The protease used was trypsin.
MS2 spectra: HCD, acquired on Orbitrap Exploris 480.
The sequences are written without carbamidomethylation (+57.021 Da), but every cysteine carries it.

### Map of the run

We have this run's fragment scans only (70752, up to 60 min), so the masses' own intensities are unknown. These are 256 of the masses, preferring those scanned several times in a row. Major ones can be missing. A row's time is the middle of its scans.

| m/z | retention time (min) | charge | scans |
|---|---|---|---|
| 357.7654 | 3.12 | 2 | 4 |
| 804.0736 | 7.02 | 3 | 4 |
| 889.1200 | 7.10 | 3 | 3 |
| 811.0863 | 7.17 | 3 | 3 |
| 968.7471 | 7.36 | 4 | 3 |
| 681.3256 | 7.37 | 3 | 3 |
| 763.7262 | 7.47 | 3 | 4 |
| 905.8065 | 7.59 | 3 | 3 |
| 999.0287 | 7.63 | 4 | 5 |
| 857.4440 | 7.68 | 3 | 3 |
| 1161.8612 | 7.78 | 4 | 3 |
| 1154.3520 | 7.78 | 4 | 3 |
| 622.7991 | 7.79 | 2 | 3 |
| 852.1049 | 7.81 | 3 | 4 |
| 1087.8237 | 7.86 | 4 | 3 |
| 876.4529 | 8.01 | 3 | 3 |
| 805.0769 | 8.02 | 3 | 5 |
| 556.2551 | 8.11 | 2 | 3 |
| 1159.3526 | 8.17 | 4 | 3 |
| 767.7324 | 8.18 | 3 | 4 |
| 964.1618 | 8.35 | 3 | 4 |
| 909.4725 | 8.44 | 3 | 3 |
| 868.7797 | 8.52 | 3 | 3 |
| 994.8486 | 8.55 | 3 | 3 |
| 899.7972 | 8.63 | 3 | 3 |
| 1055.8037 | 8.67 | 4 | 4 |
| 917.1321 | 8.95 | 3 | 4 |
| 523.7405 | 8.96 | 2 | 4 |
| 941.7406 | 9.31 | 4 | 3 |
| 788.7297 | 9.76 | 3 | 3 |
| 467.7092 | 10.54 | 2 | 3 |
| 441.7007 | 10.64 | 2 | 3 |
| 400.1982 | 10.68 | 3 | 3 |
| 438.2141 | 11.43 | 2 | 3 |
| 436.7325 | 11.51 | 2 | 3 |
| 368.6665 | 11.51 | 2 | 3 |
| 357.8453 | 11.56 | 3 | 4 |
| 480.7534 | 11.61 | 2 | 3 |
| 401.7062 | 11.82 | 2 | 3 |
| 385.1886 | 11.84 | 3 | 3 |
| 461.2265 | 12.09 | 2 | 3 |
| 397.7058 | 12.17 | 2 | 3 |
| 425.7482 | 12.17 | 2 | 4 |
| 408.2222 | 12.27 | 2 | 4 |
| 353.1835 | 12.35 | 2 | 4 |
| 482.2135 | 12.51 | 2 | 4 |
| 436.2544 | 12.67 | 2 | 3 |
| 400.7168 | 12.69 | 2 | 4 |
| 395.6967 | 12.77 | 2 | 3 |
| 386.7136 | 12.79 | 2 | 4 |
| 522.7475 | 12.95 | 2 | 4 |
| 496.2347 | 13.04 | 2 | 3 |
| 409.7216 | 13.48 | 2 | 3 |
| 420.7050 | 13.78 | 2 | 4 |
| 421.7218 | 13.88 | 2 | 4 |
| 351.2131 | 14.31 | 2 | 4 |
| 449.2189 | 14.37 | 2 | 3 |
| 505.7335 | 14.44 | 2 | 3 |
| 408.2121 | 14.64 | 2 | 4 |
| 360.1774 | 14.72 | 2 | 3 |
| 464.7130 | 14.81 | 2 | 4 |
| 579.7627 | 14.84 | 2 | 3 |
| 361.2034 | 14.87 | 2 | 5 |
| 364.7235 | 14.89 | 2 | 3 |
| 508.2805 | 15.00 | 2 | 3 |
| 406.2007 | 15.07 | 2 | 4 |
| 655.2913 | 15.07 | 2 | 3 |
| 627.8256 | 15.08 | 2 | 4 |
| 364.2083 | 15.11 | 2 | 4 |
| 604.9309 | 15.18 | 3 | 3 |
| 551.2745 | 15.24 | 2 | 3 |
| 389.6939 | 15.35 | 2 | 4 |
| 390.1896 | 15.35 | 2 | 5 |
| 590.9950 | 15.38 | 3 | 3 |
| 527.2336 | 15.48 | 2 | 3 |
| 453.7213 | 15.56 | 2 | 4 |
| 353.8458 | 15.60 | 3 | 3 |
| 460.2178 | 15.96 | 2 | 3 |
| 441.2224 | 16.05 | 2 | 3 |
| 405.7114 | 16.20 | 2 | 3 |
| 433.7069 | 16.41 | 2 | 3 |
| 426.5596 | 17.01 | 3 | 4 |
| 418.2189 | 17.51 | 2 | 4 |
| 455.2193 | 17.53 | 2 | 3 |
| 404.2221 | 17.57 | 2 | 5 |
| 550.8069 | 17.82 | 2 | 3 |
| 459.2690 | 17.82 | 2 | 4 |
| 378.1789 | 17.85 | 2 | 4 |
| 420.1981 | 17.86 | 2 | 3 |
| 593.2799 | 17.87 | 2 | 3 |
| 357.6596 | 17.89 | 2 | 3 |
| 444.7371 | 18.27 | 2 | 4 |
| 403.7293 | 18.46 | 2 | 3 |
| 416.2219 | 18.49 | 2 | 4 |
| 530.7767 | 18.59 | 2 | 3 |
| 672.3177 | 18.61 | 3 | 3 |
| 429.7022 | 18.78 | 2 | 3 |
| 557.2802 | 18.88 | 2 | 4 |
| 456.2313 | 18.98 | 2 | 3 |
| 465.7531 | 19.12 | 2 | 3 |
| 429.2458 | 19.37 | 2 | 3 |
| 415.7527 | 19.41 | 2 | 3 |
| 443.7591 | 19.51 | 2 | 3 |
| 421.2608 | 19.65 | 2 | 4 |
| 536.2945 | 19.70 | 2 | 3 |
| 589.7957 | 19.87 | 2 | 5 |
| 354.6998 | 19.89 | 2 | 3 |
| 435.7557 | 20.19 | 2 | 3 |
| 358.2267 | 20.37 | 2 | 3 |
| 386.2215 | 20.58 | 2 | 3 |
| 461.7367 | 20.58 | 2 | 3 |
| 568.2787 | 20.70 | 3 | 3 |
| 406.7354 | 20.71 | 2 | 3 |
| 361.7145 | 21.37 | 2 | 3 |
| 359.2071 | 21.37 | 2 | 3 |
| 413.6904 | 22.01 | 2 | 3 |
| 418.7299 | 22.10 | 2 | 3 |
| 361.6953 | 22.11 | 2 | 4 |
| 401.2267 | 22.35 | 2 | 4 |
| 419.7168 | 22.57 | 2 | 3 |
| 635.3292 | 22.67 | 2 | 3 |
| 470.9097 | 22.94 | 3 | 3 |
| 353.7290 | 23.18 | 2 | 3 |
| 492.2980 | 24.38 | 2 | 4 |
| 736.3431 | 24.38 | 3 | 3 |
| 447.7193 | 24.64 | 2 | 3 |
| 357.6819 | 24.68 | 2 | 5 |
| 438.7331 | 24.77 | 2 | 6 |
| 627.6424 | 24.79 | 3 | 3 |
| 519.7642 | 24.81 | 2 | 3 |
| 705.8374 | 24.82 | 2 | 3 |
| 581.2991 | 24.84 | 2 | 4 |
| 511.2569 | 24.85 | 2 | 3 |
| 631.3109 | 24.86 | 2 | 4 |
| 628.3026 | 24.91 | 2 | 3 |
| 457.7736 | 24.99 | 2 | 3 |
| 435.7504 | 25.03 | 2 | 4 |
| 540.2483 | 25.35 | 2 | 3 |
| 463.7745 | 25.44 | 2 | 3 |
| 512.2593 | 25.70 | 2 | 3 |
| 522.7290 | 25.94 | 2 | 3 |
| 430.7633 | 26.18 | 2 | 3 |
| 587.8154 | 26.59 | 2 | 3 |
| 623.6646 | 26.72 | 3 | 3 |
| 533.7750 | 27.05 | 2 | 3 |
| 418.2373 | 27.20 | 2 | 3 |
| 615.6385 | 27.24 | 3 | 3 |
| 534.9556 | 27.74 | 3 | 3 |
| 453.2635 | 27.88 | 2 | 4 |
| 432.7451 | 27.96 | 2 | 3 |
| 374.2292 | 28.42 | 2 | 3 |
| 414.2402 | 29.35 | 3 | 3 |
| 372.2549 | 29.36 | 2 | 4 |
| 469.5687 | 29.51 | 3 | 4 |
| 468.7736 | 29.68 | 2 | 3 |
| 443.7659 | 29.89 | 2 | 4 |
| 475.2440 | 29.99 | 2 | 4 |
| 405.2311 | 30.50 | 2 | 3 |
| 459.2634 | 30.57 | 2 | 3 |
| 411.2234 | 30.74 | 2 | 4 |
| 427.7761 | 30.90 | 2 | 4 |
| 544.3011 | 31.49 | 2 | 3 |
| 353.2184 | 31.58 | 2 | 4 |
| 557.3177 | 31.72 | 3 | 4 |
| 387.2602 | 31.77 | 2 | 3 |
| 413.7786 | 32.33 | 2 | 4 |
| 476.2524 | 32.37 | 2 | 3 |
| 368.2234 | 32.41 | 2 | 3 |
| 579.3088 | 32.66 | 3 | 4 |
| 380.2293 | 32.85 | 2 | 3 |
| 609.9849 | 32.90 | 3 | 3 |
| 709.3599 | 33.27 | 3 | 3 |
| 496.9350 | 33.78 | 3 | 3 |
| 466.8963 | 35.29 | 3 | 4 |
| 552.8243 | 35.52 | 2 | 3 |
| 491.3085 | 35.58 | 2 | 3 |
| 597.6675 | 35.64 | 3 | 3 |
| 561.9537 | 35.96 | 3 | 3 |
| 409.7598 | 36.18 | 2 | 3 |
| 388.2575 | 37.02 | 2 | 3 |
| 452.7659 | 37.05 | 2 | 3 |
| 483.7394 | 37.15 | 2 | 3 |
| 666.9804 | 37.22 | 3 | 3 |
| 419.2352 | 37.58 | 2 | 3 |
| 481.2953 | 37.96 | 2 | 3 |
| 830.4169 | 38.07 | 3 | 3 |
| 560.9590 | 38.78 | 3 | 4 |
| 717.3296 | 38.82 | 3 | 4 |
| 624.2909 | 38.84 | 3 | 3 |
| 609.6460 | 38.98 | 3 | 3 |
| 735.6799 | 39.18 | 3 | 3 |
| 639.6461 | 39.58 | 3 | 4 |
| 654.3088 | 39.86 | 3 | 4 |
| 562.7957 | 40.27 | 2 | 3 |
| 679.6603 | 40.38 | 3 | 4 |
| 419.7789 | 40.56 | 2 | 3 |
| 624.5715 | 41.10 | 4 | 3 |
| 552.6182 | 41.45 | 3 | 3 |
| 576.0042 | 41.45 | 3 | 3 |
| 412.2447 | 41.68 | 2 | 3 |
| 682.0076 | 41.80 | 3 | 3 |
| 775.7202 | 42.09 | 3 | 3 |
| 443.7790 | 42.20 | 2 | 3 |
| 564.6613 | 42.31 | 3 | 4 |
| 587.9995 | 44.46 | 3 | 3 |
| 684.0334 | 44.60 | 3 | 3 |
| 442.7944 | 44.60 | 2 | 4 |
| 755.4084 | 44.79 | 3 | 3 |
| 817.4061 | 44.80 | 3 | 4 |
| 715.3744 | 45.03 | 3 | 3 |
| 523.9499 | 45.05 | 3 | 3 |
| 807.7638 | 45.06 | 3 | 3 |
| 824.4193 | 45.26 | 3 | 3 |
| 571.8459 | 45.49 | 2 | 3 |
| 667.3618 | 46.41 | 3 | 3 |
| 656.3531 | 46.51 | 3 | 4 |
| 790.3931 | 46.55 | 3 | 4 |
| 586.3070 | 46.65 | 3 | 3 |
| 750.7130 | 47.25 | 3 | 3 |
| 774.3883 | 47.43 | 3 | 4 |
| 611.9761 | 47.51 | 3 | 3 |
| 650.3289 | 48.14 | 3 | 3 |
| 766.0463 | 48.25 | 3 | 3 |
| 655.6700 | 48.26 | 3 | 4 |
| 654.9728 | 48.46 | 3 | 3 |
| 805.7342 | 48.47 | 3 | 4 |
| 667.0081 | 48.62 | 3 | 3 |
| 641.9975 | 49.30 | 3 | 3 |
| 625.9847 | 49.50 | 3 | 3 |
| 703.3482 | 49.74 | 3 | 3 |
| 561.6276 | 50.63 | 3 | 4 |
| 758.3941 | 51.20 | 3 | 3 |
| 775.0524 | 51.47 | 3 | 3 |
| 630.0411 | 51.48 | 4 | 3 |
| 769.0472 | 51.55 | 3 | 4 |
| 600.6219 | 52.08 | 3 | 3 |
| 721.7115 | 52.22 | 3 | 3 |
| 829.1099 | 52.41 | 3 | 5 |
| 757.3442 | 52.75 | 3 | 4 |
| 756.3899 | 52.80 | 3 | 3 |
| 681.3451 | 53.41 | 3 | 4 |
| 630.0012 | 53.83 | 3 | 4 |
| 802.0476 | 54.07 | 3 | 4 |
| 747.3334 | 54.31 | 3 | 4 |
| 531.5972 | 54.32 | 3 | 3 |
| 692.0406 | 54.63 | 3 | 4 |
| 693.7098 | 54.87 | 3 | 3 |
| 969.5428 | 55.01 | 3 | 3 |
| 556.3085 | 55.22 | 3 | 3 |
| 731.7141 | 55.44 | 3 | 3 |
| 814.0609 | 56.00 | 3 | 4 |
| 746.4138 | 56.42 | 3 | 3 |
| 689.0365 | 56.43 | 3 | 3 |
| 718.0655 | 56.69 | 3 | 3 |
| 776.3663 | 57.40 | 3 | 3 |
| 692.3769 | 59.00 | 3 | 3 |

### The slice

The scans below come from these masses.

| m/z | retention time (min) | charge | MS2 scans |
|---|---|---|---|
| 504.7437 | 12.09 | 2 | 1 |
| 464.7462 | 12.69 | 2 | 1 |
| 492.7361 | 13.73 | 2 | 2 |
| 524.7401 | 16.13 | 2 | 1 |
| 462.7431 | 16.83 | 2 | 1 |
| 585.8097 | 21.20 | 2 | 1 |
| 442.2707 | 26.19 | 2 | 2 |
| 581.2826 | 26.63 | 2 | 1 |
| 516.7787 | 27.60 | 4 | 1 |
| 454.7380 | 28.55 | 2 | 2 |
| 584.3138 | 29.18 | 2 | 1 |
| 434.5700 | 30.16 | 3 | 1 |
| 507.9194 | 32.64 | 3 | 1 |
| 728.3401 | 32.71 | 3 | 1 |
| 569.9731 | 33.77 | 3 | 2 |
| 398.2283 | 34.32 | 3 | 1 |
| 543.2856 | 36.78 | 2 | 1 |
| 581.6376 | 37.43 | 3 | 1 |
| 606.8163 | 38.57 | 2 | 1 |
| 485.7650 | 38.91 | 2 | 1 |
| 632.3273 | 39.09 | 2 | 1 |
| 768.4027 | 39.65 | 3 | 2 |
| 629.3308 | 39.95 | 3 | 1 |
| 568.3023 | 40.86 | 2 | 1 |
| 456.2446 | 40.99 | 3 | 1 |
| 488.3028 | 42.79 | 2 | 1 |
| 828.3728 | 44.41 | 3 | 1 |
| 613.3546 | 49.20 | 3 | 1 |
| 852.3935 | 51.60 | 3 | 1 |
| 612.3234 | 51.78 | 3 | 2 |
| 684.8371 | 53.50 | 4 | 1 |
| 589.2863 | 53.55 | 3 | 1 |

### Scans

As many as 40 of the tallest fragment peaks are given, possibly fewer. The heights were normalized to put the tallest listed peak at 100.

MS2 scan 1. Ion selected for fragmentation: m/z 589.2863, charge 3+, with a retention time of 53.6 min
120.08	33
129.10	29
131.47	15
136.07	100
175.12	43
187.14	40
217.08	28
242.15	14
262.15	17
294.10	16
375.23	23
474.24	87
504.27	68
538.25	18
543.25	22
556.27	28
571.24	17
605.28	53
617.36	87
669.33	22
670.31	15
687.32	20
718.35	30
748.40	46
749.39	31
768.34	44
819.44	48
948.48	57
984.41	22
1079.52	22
Proposed peptide: VSESANVMEAMLELSR [0.99]
Explained peaks: 175.12 = y1+ | 262.15 = y2+ | 375.23 = y3+ | 504.27 = y4+ | 617.36 = y5+ | 748.40 = y6+ | 819.44 = y7+ | 948.48 = y8+ | 1079.52 = y9+ | 687.32 = b7+ | 571.24 = b6-NH3+ | 217.08 = int SE

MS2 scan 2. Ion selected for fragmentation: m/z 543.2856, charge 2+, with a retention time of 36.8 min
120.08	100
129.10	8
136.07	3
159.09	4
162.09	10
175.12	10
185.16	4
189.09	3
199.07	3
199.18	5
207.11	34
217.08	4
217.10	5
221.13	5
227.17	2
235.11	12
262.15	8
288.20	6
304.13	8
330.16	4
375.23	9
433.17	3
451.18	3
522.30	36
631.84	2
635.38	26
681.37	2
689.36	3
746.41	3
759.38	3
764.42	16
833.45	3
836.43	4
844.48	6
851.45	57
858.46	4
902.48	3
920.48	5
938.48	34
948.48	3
Proposed peptide: FSSEIFISR [0.99]
Explained peaks: 175.12 = y1+ | 262.15 = y2+ | 375.23 = y3+ | 522.30 = y4+ | 635.38 = y5+ | 764.42 = y6+ | 851.45 = y7+ | 938.48 = y8+ | 235.11 = b2+ | 451.18 = b4+ | 746.41 = y6-H2O+ | 833.45 = y7-H2O+ | 920.48 = y8-H2O+ | 217.10 = b2-H2O+ | 304.13 = b3-H2O+ | 433.17 = b4-H2O+ | 207.11 = a2+ | 189.09 = int SE-CO | 199.07 = int SE-H2O | 217.08 = int SE | 330.16 = int SEI | 120.08 = immonium F

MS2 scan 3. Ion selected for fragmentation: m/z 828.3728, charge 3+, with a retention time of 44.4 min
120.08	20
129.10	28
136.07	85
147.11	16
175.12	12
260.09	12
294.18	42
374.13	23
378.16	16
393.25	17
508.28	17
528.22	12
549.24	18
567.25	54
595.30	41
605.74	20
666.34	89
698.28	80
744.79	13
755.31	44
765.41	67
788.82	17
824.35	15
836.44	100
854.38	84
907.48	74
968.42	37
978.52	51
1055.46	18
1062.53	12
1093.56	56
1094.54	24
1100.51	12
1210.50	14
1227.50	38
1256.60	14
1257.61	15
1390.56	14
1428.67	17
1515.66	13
Proposed peptide: HDQSVMGVNSGDYDAAAVASDVFK [0.99]
Explained peaks: 147.11 = y1+ | 294.18 = y2+ | 393.25 = y3+ | 508.28 = y4+ | 595.30 = y5+ | 666.34 = y6+ | 765.41 = y7+ | 836.44 = y8+ | 907.48 = y9+ | 978.52 = y10+ | 1093.56 = y11+ | 1256.60 = y12+ | 1428.67 = y14+ | 1515.66 = y15+ | 567.25 = b5+ | 698.28 = b6+ | 755.31 = b7+ | 378.16 = b7++ | 854.38 = b8+ | 968.42 = b9+ | 1055.46 = b10+ | 528.22 = b10++ | 1227.50 = b12+ | 1390.56 = b13+ | 788.82 = b15++ | 824.35 = b16++ | 129.10 = y1-H2O+ | 549.24 = b5-H2O+ | 605.74 = b12-NH3++ | 744.79 = b14-NH3++ | 260.09 = int SGD | 374.13 = int NSGD | 120.08 = immonium F | 136.07 = immonium Y | 1257.61 = y12+ isotope

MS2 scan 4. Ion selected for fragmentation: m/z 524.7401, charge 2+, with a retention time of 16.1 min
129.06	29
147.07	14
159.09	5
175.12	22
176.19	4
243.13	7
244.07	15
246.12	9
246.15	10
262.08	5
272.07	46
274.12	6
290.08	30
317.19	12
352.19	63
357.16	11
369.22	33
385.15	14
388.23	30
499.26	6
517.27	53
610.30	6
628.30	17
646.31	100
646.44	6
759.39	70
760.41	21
Proposed peptide: ECIEEAAAR [0.99]
Explained peaks: 175.12 = y1+ | 246.15 = y2+ | 317.19 = y3+ | 388.23 = y4+ | 517.27 = y5+ | 646.31 = y6+ | 759.39 = y7+ | 290.08 = b2+ | 499.26 = y5-H2O+ | 628.30 = y6-H2O+ | 272.07 = b2-H2O+ | 385.15 = b3-H2O+ | 262.08 = a2+ | 243.13 = int IE | 246.12 = int CI-CO | 274.12 = int CI

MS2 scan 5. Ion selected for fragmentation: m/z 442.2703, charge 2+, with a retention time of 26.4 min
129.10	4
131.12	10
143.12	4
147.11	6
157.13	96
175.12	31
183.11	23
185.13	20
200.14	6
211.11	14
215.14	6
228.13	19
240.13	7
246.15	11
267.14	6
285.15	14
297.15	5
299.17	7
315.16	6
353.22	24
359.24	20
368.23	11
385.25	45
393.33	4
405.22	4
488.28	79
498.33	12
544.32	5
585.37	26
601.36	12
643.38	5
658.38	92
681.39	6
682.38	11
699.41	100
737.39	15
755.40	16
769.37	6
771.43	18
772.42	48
Proposed peptide: AINSIPLR [0.50]; AINSIPIR [0.50]
Explained peaks (first sequence): 175.12 = y1+ | 385.25 = y3+ | 498.33 = y4+ | 585.37 = y5+ | 699.41 = y6+ | 185.13 = b2+ | 299.17 = b3+ | 368.23 = y3-NH3+ | 681.39 = y6-H2O+ | 682.38 = y6-NH3+ | 157.13 = a2+ | 200.14 = int IN-CO | 228.13 = int IN | 297.15 = int INS-H2O | 315.16 = int INS

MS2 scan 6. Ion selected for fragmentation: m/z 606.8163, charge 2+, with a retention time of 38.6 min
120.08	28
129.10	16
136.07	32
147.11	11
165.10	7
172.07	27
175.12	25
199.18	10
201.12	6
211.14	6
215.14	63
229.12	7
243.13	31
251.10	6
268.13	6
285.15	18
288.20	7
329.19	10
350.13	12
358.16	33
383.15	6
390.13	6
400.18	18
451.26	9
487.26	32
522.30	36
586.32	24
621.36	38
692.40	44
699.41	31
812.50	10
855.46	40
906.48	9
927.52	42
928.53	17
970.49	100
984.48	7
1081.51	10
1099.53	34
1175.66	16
Proposed peptide: IEDYAVAYLR [0.99]
Explained peaks: 175.12 = y1+ | 288.20 = y2+ | 451.26 = y3+ | 522.30 = y4+ | 621.36 = y5+ | 692.40 = y6+ | 855.46 = y7+ | 970.49 = y8+ | 1099.53 = y9+ | 243.13 = b2+ | 358.16 = b3+ | 1081.51 = y9-H2O+ | 215.14 = a2+ | 350.13 = int DYA | 136.07 = immonium Y

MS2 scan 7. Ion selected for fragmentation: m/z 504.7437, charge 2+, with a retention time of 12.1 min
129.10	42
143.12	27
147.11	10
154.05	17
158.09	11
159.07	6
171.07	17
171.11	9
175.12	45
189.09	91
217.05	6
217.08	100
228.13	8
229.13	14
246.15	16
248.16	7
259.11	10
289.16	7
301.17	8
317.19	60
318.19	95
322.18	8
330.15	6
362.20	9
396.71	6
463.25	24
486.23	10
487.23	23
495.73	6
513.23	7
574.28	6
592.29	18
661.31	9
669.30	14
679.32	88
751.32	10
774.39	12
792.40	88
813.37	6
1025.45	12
Proposed peptide: SELSETNTK [0.99]
Explained peaks: 147.11 = y1+ | 248.16 = y2+ | 362.20 = y3+ | 463.25 = y4+ | 592.29 = y5+ | 679.32 = y6+ | 792.40 = y7+ | 396.71 = y7++ | 217.08 = b2+ | 129.10 = y1-H2O+ | 574.28 = y5-H2O+ | 661.31 = y6-H2O+ | 774.39 = y7-H2O+ | 189.09 = a2+ | 495.73 = precursor-H2O++

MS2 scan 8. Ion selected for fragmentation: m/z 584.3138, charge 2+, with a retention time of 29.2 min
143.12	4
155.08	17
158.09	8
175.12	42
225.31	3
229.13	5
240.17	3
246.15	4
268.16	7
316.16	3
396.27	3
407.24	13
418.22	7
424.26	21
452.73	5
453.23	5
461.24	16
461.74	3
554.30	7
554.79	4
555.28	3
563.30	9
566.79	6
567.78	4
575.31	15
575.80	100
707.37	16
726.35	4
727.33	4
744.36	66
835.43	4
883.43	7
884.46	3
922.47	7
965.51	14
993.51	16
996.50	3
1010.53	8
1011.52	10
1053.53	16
Proposed peptide: PGIRPGEQSAR [0.99]
Explained peaks: 175.12 = y1+ | 246.15 = y2+ | 461.24 = y4+ | 744.36 = y7+ | 155.08 = b2+ | 268.16 = b3+ | 424.26 = b4+ | 707.37 = b7+ | 835.43 = b8+ | 418.22 = b8++ | 922.47 = b9+ | 461.74 = b9++ | 993.51 = b10+ | 158.09 = y1-NH3+ | 229.13 = y2-NH3+ | 316.16 = y3-NH3+ | 726.35 = y7-H2O+ | 727.33 = y7-NH3+ | 883.43 = y8-NH3+ | 1053.53 = y10-NH3+ | 407.24 = b4-NH3+ | 452.73 = b9-H2O++ | 453.23 = b9-NH3++ | 240.17 = a3+ | 396.27 = a4+ | 965.51 = a10+ | 575.31 = precursor-H2O++ | 575.80 = precursor-NH3++

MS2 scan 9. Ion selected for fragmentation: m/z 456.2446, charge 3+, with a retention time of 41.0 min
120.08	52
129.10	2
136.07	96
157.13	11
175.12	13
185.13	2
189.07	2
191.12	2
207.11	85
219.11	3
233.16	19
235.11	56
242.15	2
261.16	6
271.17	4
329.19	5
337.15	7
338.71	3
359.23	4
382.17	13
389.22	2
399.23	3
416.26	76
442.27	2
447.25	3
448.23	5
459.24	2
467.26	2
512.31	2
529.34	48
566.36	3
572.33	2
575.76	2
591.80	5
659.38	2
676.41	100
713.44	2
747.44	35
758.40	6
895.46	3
Proposed peptide: AIGMVHWIFHR [0.90]
Explained peaks: 175.12 = y1+ | 459.24 = y3+ | 572.33 = y4+ | 758.40 = y5+ | 895.46 = y6+ | 448.23 = y6++ | 591.80 = y9++ | 185.13 = b2+ | 242.15 = b3+ | 157.13 = a2+ | 120.08 = immonium F

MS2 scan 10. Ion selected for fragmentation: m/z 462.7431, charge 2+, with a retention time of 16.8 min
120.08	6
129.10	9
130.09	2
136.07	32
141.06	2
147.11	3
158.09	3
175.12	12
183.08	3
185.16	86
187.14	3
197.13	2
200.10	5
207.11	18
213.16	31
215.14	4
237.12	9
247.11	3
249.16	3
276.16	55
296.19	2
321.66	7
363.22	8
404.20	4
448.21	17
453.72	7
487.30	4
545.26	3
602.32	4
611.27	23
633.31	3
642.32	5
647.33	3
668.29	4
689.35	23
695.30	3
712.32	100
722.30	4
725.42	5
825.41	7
Proposed peptide: VITYGDTR [0.99]
Explained peaks: 175.12 = y1+ | 276.16 = y2+ | 448.21 = y4+ | 611.27 = y5+ | 712.32 = y6+ | 825.41 = y7+ | 213.16 = b2+ | 158.09 = y1-NH3+ | 695.30 = y6-NH3+ | 404.20 = y7-H2O++ | 296.19 = b3-H2O+ | 185.16 = a2+ | 187.14 = int IT-CO | 197.13 = int IT-H2O | 215.14 = int IT | 136.07 = immonium Y

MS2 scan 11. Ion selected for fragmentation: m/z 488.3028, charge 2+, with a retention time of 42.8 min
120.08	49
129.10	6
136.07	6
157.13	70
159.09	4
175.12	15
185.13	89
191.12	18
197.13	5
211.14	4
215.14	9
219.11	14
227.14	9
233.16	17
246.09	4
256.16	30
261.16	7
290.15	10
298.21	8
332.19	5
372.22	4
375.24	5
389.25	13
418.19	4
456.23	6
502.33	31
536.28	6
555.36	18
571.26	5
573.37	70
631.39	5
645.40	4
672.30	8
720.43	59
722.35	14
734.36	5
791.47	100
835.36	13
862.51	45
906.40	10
Proposed peptide: LAAFAITLR [0.99]
Explained peaks: 175.12 = y1+ | 389.25 = y3+ | 502.33 = y4+ | 573.37 = y5+ | 720.43 = y6+ | 791.47 = y7+ | 862.51 = y8+ | 185.13 = b2+ | 256.16 = b3+ | 372.22 = y3-NH3+ | 555.36 = y5-H2O+ | 157.13 = a2+ | 191.12 = int AF-CO | 197.13 = int IT-H2O | 215.14 = int IT | 219.11 = int AF | 290.15 = int AAF | 120.08 = immonium F
Probable co-eluting peptide: FLALLAYTDSHGR, 3+, precursor 488.59. Ions: 261.16 = b2+ | 332.19 = b3+ | 456.23 = y4+ | 571.26 = y5+ | 672.30 = y6+ | 835.36 = y7+ | 906.40 = y8+

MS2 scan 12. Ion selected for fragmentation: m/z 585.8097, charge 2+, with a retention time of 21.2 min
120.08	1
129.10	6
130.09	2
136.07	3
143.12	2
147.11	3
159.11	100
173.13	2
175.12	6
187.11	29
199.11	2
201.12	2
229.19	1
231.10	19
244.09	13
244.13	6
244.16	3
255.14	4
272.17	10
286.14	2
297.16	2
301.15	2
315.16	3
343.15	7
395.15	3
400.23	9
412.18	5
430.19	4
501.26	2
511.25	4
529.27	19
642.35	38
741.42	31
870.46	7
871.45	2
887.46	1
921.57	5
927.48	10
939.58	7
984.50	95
Proposed peptide: SVGGEVIEQPR [0.99]
Explained peaks: 175.12 = y1+ | 272.17 = y2+ | 400.23 = y3+ | 741.42 = y6+ | 870.46 = y7+ | 927.48 = y8+ | 984.50 = y9+ | 187.11 = b2+ | 244.13 = b3+ | 301.15 = b4+ | 430.19 = b5+ | 255.14 = y2-NH3+ | 412.18 = b5-H2O+ | 511.25 = b6-H2O+ | 159.11 = a2+ | 244.09 = int GGE | 286.14 = int GEV | 343.15 = int VGGE

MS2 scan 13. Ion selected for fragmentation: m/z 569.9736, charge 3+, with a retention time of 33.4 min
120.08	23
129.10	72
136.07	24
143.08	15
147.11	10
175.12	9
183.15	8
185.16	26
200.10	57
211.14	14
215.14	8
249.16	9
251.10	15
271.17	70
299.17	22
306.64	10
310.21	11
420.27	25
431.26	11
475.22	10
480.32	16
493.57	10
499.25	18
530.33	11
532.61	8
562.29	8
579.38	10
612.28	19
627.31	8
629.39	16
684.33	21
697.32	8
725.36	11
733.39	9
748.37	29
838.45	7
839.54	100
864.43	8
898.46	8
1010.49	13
Proposed peptide: IVKDEIGDILHDNAR [0.99]
Explained peaks: 175.12 = y1+ | 475.22 = y4+ | 612.28 = y5+ | 306.64 = y5++ | 725.36 = y6+ | 838.45 = y7+ | 1010.49 = y9+ | 562.29 = y10++ | 684.33 = y12++ | 748.37 = y13++ | 499.25 = y13+++ | 185.16 = a2+
Probable co-eluting peptide: AAGVPLVVAVNK, 2+, precursor 569.35. Ions: 143.08 = b2+ | 147.11 = y1+ | 200.10 = b3+ | 299.17 = b4+ | 431.26 = y4+ | 530.33 = y5+ | 629.39 = y6+

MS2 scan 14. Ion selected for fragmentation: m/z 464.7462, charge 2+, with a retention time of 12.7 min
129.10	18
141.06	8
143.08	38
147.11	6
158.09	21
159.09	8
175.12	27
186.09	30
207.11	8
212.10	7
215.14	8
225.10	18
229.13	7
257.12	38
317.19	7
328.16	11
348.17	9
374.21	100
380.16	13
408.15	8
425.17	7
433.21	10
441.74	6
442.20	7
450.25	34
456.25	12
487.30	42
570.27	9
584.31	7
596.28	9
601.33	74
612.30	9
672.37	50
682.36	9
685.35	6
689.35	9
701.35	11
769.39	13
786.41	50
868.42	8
Proposed peptide: AANANIGAAR [0.90]
Explained peaks: 175.12 = y1+ | 317.19 = y3+ | 374.21 = y4+ | 487.30 = y5+ | 601.33 = y6+ | 672.37 = y7+ | 786.41 = y8+ | 143.08 = b2+ | 257.12 = b3+ | 328.16 = b4+ | 442.20 = b5+ | 612.30 = b7+ | 158.09 = y1-NH3+ | 584.31 = y6-NH3+ | 769.39 = y8-NH3+ | 425.17 = b5-NH3+ | 229.13 = a3+ | 186.09 = int AN

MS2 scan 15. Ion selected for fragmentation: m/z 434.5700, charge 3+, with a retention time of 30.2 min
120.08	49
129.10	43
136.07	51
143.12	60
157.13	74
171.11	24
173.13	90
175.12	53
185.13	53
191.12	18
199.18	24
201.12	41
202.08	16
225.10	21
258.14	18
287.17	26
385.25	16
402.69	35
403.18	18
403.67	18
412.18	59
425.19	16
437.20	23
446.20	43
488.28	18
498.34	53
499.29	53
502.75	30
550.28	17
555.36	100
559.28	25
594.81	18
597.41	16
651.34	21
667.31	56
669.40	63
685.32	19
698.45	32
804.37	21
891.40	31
Proposed peptide: IALLSHSNFGSR [0.99]
Explained peaks: 175.12 = y1+ | 667.31 = y6+ | 804.37 = y7+ | 402.69 = y7++ | 891.40 = y8+ | 446.20 = y8++ | 502.75 = y9++ | 559.28 = y10++ | 594.81 = y11++ | 185.13 = b2+ | 437.20 = y8-H2O++ | 550.28 = y10-H2O++ | 157.13 = a2+ | 651.34 = precursor++ | 120.08 = immonium F

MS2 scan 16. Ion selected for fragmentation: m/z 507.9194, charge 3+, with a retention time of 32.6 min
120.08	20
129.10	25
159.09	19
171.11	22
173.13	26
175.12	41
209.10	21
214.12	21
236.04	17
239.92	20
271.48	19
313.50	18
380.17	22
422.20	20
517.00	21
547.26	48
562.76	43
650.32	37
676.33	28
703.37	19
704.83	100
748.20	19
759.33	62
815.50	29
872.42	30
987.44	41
Proposed peptide: IGGVAHDLPN(+0.98)GWER [0.98]
Explained peaks: 175.12 = y1+ | 547.26 = y4+ | 759.33 = y6+ | 380.17 = y6++ | 872.42 = y7+ | 987.44 = y8+ | 562.76 = y9++ | 676.33 = y12++ | 704.83 = y13++ | 171.11 = b2+ | 650.32 = b7+ | 209.10 = int AH | 214.12 = int GGV | 159.09 = immonium W

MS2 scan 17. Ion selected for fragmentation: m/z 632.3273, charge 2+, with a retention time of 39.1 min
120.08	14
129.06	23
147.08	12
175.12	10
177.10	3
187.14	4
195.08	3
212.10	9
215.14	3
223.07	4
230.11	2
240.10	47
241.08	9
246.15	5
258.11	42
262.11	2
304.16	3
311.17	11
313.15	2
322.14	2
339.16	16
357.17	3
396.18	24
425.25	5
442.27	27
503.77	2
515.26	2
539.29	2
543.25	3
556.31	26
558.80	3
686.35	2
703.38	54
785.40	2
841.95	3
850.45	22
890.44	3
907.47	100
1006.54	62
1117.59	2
Proposed peptide: EQVGFFNPVAR [0.99]
Explained peaks: 175.12 = y1+ | 246.15 = y2+ | 442.27 = y4+ | 556.31 = y5+ | 703.38 = y6+ | 850.45 = y7+ | 907.47 = y8+ | 1006.54 = y9+ | 503.77 = y9++ | 258.11 = b2+ | 357.17 = b3+ | 425.25 = y4-NH3+ | 539.29 = y5-NH3+ | 686.35 = y6-NH3+ | 890.44 = y8-NH3+ | 240.10 = b2-H2O+ | 339.16 = b3-H2O+ | 396.18 = b4-H2O+ | 543.25 = b5-H2O+ | 230.11 = a2+ | 212.10 = int NP | 262.11 = int FN | 304.16 = int VGF | 311.17 = int NPV | 120.08 = immonium F

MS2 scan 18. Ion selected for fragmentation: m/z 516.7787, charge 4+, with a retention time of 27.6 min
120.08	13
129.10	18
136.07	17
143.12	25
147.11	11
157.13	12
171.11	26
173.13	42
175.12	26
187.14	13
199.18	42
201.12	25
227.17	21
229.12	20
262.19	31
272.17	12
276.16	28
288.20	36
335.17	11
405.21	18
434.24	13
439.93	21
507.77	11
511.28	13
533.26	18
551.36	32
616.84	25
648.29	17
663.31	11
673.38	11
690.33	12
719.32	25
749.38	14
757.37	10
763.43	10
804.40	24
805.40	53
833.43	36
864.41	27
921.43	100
Proposed peptide: ALRPLPDKFHGLADQETR [0.99]
Explained peaks: 175.12 = y1+ | 276.16 = y2+ | 405.21 = y3+ | 533.26 = y4+ | 648.29 = y5+ | 719.32 = y6+ | 757.37 = y13++ | 551.36 = b5+ | 763.43 = b7+ | 616.84 = b11++ | 673.38 = b12++ | 511.28 = b14+++ | 805.40 = y14-NH3++ | 157.13 = a2+ | 120.08 = immonium F

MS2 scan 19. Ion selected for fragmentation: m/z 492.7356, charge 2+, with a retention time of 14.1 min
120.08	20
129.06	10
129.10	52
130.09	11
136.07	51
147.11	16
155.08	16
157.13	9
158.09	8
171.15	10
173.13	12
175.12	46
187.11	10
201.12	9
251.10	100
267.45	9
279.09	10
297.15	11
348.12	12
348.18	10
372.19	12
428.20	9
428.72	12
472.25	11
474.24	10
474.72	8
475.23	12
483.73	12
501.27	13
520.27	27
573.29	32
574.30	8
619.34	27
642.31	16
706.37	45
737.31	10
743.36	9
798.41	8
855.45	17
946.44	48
Proposed peptide: DYSVTANSK [0.90]
Explained peaks: 147.11 = y1+ | 348.18 = y3+ | 520.27 = y5+ | 619.34 = y6+ | 706.37 = y7+ | 279.09 = b2+ | 129.10 = y1-H2O+ | 130.09 = y1-NH3+ | 348.12 = b3-H2O+ | 251.10 = a2+ | 483.73 = precursor-H2O++ | 173.13 = int VT-CO | 187.11 = int SV | 201.12 = int VT | 136.07 = immonium Y

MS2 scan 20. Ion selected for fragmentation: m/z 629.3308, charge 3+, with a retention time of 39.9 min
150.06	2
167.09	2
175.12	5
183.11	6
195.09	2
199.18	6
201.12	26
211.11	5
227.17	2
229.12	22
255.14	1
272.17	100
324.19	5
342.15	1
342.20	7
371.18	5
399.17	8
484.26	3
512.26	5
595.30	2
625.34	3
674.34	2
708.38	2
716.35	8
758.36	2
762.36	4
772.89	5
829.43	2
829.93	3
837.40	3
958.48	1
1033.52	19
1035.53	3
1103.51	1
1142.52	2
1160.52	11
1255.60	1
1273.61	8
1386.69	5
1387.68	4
Proposed peptide: EVIIGFGHPVYTVSDPR [0.99]
Explained peaks: 175.12 = y1+ | 272.17 = y2+ | 674.34 = y6+ | 837.40 = y7+ | 1033.52 = y9+ | 716.35 = y13++ | 772.89 = y14++ | 829.43 = y15++ | 229.12 = b2+ | 342.20 = b3+ | 255.14 = y2-NH3+ | 211.11 = b2-H2O+ | 324.19 = b3-H2O+ | 201.12 = a2+ | 167.09 = int GH-CO | 195.09 = int GH | 199.18 = int II-CO | 227.17 = int II | 342.15 = int FGH | 399.17 = int GFGH | 829.93 = y15++ isotope

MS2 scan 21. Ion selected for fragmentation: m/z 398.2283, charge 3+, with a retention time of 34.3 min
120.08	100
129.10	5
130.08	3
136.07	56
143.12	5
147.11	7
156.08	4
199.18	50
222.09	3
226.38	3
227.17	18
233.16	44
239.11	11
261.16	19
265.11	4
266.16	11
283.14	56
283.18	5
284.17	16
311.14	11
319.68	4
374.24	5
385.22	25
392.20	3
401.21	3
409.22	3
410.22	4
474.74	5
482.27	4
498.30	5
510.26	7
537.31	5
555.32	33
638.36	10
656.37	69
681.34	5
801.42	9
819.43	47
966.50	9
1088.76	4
Proposed peptide: ILFYTGITHK [0.99]
Explained peaks: 147.11 = y1+ | 385.22 = y3+ | 498.30 = y4+ | 555.32 = y5+ | 656.37 = y6+ | 819.43 = y7+ | 410.22 = y7++ | 966.50 = y8+ | 227.17 = b2+ | 374.24 = b3+ | 537.31 = b4+ | 638.36 = b5+ | 129.10 = y1-H2O+ | 130.08 = y1-NH3+ | 266.16 = y2-H2O+ | 319.68 = y6-H2O++ | 801.42 = y7-H2O+ | 401.21 = y7-H2O++ | 474.74 = y8-H2O++ | 199.18 = a2+ | 233.16 = int LF-CO | 239.11 = int TH | 261.16 = int LF | 265.11 = int YT | 283.14 = int FY-CO | 311.14 = int FY | 409.22 = int GITH | 120.08 = immonium F | 136.07 = immonium Y

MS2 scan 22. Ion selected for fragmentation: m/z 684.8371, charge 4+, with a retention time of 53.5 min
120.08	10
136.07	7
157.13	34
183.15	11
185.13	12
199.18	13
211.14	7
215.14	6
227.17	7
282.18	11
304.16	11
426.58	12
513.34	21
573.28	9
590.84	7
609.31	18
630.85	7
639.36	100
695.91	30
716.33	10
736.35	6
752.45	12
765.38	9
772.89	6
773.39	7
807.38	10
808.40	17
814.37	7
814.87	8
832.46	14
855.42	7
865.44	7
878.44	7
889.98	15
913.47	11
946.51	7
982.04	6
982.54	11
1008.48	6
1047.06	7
Proposed peptide: AITTMLDLLHPMYQETAAYGHFGR [0.60]; anything else [0.40]
Explained peaks: 573.28 = y5+ | 736.35 = y6+ | 807.38 = y7+ | 814.37 = y14++ | 185.13 = b2+ | 157.13 = a2+ | 120.08 = immonium F | 136.07 = immonium Y | 814.87 = y14++ isotope

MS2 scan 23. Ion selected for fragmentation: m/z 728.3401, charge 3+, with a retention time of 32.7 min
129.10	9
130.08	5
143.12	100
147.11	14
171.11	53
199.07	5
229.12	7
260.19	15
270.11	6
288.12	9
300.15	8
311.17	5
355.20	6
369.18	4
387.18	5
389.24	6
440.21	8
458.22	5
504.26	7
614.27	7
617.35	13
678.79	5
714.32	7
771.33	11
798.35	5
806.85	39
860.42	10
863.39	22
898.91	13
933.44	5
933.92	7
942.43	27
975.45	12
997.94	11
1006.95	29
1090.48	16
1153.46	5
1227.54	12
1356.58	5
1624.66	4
Proposed peptide: AVESAIANAEHN(+0.98)DGADIDELK [0.99]
Explained peaks: 147.11 = y1+ | 260.19 = y2+ | 389.24 = y3+ | 504.26 = y4+ | 617.35 = y5+ | 860.42 = y8+ | 975.45 = y9+ | 1090.48 = y10+ | 1227.54 = y11+ | 614.27 = y11++ | 1356.58 = y12+ | 678.79 = y12++ | 714.32 = y13++ | 771.33 = y14++ | 806.85 = y15++ | 863.39 = y16++ | 898.91 = y17++ | 942.43 = y18++ | 1006.95 = y19++ | 171.11 = b2+ | 300.15 = b3+ | 387.18 = b4+ | 458.22 = b5+ | 129.10 = y1-H2O+ | 130.08 = y1-NH3+ | 933.92 = y18-NH3++ | 997.94 = y19-H2O++ | 369.18 = b4-H2O+ | 440.21 = b5-H2O+ | 143.12 = a2+ | 229.12 = int VE | 270.11 = int ESA-H2O | 288.12 = int ESA

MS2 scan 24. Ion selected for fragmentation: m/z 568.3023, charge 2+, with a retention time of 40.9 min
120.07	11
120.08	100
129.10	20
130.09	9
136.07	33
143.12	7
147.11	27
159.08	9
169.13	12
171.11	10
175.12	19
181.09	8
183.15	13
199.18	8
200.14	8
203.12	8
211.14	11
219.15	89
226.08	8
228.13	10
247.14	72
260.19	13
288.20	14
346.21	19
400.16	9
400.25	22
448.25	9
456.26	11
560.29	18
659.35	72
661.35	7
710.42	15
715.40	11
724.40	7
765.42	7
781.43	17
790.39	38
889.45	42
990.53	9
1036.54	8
Proposed peptide: VFVMPNGMLK [0.99]
Explained peaks: 147.11 = y1+ | 260.19 = y2+ | 448.25 = y4+ | 659.35 = y6+ | 790.39 = y7+ | 889.45 = y8+ | 247.14 = b2+ | 346.21 = b3+ | 129.10 = y1-H2O+ | 130.09 = y1-NH3+ | 219.15 = a2+ | 400.16 = int MPNG | 120.08 = immonium F

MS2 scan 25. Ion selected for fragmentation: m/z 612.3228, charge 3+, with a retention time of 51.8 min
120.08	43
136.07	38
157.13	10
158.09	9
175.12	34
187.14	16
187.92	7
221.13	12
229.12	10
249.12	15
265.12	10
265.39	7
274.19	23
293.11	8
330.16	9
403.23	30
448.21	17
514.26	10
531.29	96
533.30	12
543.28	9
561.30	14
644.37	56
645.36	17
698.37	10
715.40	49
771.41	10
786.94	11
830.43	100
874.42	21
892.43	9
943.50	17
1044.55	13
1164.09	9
Proposed peptide: FTQALTETLDAIQEVR [0.99]
Explained peaks: 175.12 = y1+ | 274.19 = y2+ | 403.23 = y3+ | 531.29 = y4+ | 644.37 = y5+ | 715.40 = y6+ | 830.43 = y7+ | 943.50 = y8+ | 1044.55 = y9+ | 249.12 = b2+ | 448.21 = b4+ | 561.30 = b5+ | 892.43 = b8+ | 158.09 = y1-NH3+ | 514.26 = y4-NH3+ | 698.37 = y6-NH3+ | 543.28 = b5-H2O+ | 874.42 = b8-H2O+ | 221.13 = a2+ | 533.30 = a5+ | 229.12 = int LD | 330.16 = int TLD | 120.08 = immonium F

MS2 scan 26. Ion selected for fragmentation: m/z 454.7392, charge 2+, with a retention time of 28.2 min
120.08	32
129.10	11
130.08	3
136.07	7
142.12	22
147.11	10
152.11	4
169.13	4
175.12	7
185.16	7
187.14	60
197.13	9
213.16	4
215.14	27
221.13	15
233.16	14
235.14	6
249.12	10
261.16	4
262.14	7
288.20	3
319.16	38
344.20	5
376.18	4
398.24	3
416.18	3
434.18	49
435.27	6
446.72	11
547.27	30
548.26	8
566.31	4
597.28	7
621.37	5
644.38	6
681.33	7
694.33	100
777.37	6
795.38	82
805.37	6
Proposed peptide: ITFIDGDK [0.99]
Explained peaks: 147.11 = y1+ | 262.14 = y2+ | 319.16 = y3+ | 434.18 = y4+ | 547.27 = y5+ | 694.33 = y6+ | 795.38 = y7+ | 215.14 = b2+ | 129.10 = y1-H2O+ | 130.08 = y1-NH3+ | 416.18 = y4-H2O+ | 777.37 = y7-H2O+ | 197.13 = b2-H2O+ | 344.20 = b3-H2O+ | 187.14 = a2+ | 221.13 = int TF-CO | 233.16 = int FI-CO | 249.12 = int TF | 261.16 = int FI | 376.18 = int FID | 120.08 = immonium F

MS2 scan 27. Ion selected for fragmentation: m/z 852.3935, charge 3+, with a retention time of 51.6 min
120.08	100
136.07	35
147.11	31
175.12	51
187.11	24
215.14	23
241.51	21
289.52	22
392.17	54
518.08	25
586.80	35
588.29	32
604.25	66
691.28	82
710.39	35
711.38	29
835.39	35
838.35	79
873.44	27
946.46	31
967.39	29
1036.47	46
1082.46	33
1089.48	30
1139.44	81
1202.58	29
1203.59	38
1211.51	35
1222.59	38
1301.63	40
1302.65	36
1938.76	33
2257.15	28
Proposed peptide: LEFGVFHDGSIVLGDEFSPDGCR selected as M+2 [0.90]
Explained peaks: 175.12 = y1+ | 392.17 = y3+ | 604.25 = y5+ | 691.28 = y6+ | 838.35 = y7+ | 967.39 = y8+ | 1139.44 = y10+ | 1089.48 = b10+ | 1202.58 = b11+ | 1301.63 = b12+ | 215.14 = a2+ | 120.08 = immonium F | 1203.59 = b11+ isotope

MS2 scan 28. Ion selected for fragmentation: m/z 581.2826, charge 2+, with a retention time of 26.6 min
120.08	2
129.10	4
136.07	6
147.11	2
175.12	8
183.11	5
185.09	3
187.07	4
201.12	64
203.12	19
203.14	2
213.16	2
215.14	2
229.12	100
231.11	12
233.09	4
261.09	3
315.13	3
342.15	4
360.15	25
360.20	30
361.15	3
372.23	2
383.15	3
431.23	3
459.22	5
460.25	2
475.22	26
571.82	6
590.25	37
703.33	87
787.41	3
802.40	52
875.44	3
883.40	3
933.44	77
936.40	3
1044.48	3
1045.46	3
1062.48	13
Proposed peptide: VEMVLDDGQR [0.99]
Explained peaks: 175.12 = y1+ | 360.20 = y3+ | 475.22 = y4+ | 590.25 = y5+ | 703.33 = y6+ | 802.40 = y7+ | 933.44 = y8+ | 1062.48 = y9+ | 229.12 = b2+ | 360.15 = b3+ | 459.22 = b4+ | 1045.46 = y9-NH3+ | 342.15 = b3-H2O+ | 201.12 = a2+ | 431.23 = a4+ | 203.12 = int MV-CO | 213.16 = int VL | 231.11 = int MV | 233.09 = int EM-CO | 261.09 = int EM

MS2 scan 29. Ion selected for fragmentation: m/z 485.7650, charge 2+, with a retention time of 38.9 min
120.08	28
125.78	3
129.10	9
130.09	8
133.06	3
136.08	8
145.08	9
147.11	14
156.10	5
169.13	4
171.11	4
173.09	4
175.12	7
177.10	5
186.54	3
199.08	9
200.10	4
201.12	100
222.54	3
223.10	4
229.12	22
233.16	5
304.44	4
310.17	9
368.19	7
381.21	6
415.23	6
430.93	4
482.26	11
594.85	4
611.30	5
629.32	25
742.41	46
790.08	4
Proposed peptide: DILFTAYK [0.99]
Explained peaks: 147.11 = y1+ | 310.17 = y2+ | 381.21 = y3+ | 482.26 = y4+ | 629.32 = y5+ | 742.41 = y6+ | 229.12 = b2+ | 129.10 = y1-H2O+ | 130.09 = y1-NH3+ | 201.12 = a2+ | 120.08 = immonium F | 136.08 = immonium Y

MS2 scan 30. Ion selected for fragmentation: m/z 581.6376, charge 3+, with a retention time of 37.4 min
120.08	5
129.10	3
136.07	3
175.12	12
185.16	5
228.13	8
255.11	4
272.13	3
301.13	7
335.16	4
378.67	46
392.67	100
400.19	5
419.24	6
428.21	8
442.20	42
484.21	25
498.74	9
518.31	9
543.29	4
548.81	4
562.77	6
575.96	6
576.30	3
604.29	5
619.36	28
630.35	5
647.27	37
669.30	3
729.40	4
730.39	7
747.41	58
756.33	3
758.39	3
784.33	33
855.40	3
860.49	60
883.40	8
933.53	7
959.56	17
Proposed peptide: DRPDYHVIQTVMLR [0.99]
Explained peaks: 175.12 = y1+ | 419.24 = y3+ | 518.31 = y4+ | 619.36 = y5+ | 747.41 = y6+ | 860.49 = y7+ | 959.56 = y8+ | 548.81 = y9++ | 630.35 = y10++ | 543.29 = y13+++ | 272.13 = b2+ | 484.21 = b4+ | 647.27 = b5+ | 784.33 = b6+ | 392.67 = b6++ | 883.40 = b7+ | 442.20 = b7++ | 498.74 = b8++ | 562.77 = b9++ | 729.40 = y6-H2O+ | 730.39 = y6-NH3+ | 255.11 = b2-NH3+ | 604.29 = b10-H2O++ | 756.33 = a6+ | 855.40 = a7+ | 575.96 = precursor-NH3+++ | 301.13 = int YH | 400.19 = int YHV | 136.07 = immonium Y

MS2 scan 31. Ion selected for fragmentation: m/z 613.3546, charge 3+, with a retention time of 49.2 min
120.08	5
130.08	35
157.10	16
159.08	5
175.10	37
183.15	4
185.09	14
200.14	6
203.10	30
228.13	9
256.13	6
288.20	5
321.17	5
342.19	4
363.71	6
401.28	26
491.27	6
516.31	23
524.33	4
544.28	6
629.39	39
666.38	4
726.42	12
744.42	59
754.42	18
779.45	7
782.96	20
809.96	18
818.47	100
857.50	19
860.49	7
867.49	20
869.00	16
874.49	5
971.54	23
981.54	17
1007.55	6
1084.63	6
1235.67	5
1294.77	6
Proposed peptide: TTANRPILNLDLDLLR [0.99]
Explained peaks: 288.20 = y2+ | 401.28 = y3+ | 516.31 = y4+ | 629.39 = y5+ | 744.42 = y6+ | 857.50 = y7+ | 971.54 = y8+ | 1084.63 = y9+ | 1294.77 = y11+ | 782.96 = y13++ | 818.47 = y14++ | 869.00 = y15++ | 203.10 = b2+ | 544.28 = b5+ | 321.17 = b6++ | 754.42 = b7+ | 867.49 = b8+ | 981.54 = b9+ | 491.27 = b9++ | 363.71 = y6-H2O++ | 809.96 = y14-NH3++ | 860.49 = y15-NH3++ | 185.09 = b2-H2O+ | 256.13 = b3-H2O+ | 175.10 = a2+ | 726.42 = a7+ | 200.14 = int LN-CO | 228.13 = int LN

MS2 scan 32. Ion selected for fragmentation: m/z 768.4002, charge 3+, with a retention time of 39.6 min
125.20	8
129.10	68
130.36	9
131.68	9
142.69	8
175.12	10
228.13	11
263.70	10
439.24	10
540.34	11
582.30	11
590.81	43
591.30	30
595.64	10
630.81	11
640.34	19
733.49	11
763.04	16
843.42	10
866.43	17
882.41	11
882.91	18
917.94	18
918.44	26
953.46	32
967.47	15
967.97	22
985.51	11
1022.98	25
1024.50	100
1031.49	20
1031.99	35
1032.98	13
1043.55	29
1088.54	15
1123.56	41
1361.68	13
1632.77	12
Proposed peptide: KIQVAMGDVTHVASETIQGYR [0.99]
Explained peaks: 175.12 = y1+ | 866.43 = y7+ | 953.46 = y8+ | 1024.50 = y9+ | 1123.56 = y10+ | 630.81 = y11++ | 1361.68 = y12+ | 1632.77 = y15+ | 882.41 = y16++ | 917.94 = y17++ | 967.47 = y18++ | 1031.49 = y19++ | 540.34 = b5+ | 843.42 = b8+ | 1043.55 = b10+ | 590.81 = b11++ | 640.34 = b12++ | 1022.98 = y19-NH3++ | 582.30 = b11-NH3++ | 228.13 = int QV | 882.91 = y16++ isotope | 918.44 = y17++ isotope | 967.97 = y18++ isotope | 1031.99 = y19++ isotope

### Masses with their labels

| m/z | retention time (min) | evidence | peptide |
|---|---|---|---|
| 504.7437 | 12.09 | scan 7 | SELSETNTK |
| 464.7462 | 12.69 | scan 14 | AANANIGAAR |
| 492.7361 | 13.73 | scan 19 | DYSVTANSK |
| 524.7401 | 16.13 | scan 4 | ECIEEAAAR |
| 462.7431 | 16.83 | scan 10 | VITYGDTR |
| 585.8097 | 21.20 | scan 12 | SVGGEVIEQPR |
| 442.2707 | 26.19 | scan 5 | AINSIPLR (I or L uncertain) |
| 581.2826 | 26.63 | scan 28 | VEMVLDDGQR |
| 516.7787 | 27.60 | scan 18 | ALRPLPDKFHGLADQETR |
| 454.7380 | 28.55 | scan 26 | ITFIDGDK |
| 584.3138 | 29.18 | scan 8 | PGIRPGEQSAR |
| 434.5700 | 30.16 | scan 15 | IALLSHSNFGSR |
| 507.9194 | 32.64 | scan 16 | IGGVAHDLPN(+0.98)GWER |
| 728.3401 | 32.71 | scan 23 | AVESAIANAEHN(+0.98)DGADIDELK |
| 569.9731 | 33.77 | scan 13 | IVKDEIGDILHDNAR |
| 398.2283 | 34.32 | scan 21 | ILFYTGITHK |
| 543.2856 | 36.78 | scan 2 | FSSEIFISR |
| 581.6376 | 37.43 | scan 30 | DRPDYHVIQTVMLR |
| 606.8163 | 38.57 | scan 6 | IEDYAVAYLR |
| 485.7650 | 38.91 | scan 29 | DILFTAYK |
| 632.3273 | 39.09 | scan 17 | EQVGFFNPVAR |
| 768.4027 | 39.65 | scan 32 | KIQVAMGDVTHVASETIQGYR |
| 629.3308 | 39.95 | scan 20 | EVIIGFGHPVYTVSDPR |
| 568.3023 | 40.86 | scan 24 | VFVMPNGMLK |
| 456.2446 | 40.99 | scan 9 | AIGMVHWIFHR |
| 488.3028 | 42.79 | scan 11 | LAAFAITLR |
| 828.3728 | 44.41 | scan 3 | HDQSVMGVNSGDYDAAAVASDVFK |
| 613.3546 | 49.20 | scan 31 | TTANRPILNLDLDLLR |
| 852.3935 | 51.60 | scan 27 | LEFGVFHDGSIVLGDEFSPDGCR selected as M+2 |
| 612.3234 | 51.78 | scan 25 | FTQALTETLDAIQEVR |
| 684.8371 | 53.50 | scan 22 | AITTMLDLLHPMYQETAAYGHFGR (uncertain) |
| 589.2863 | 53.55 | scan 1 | VSESANVMEAMLELSR |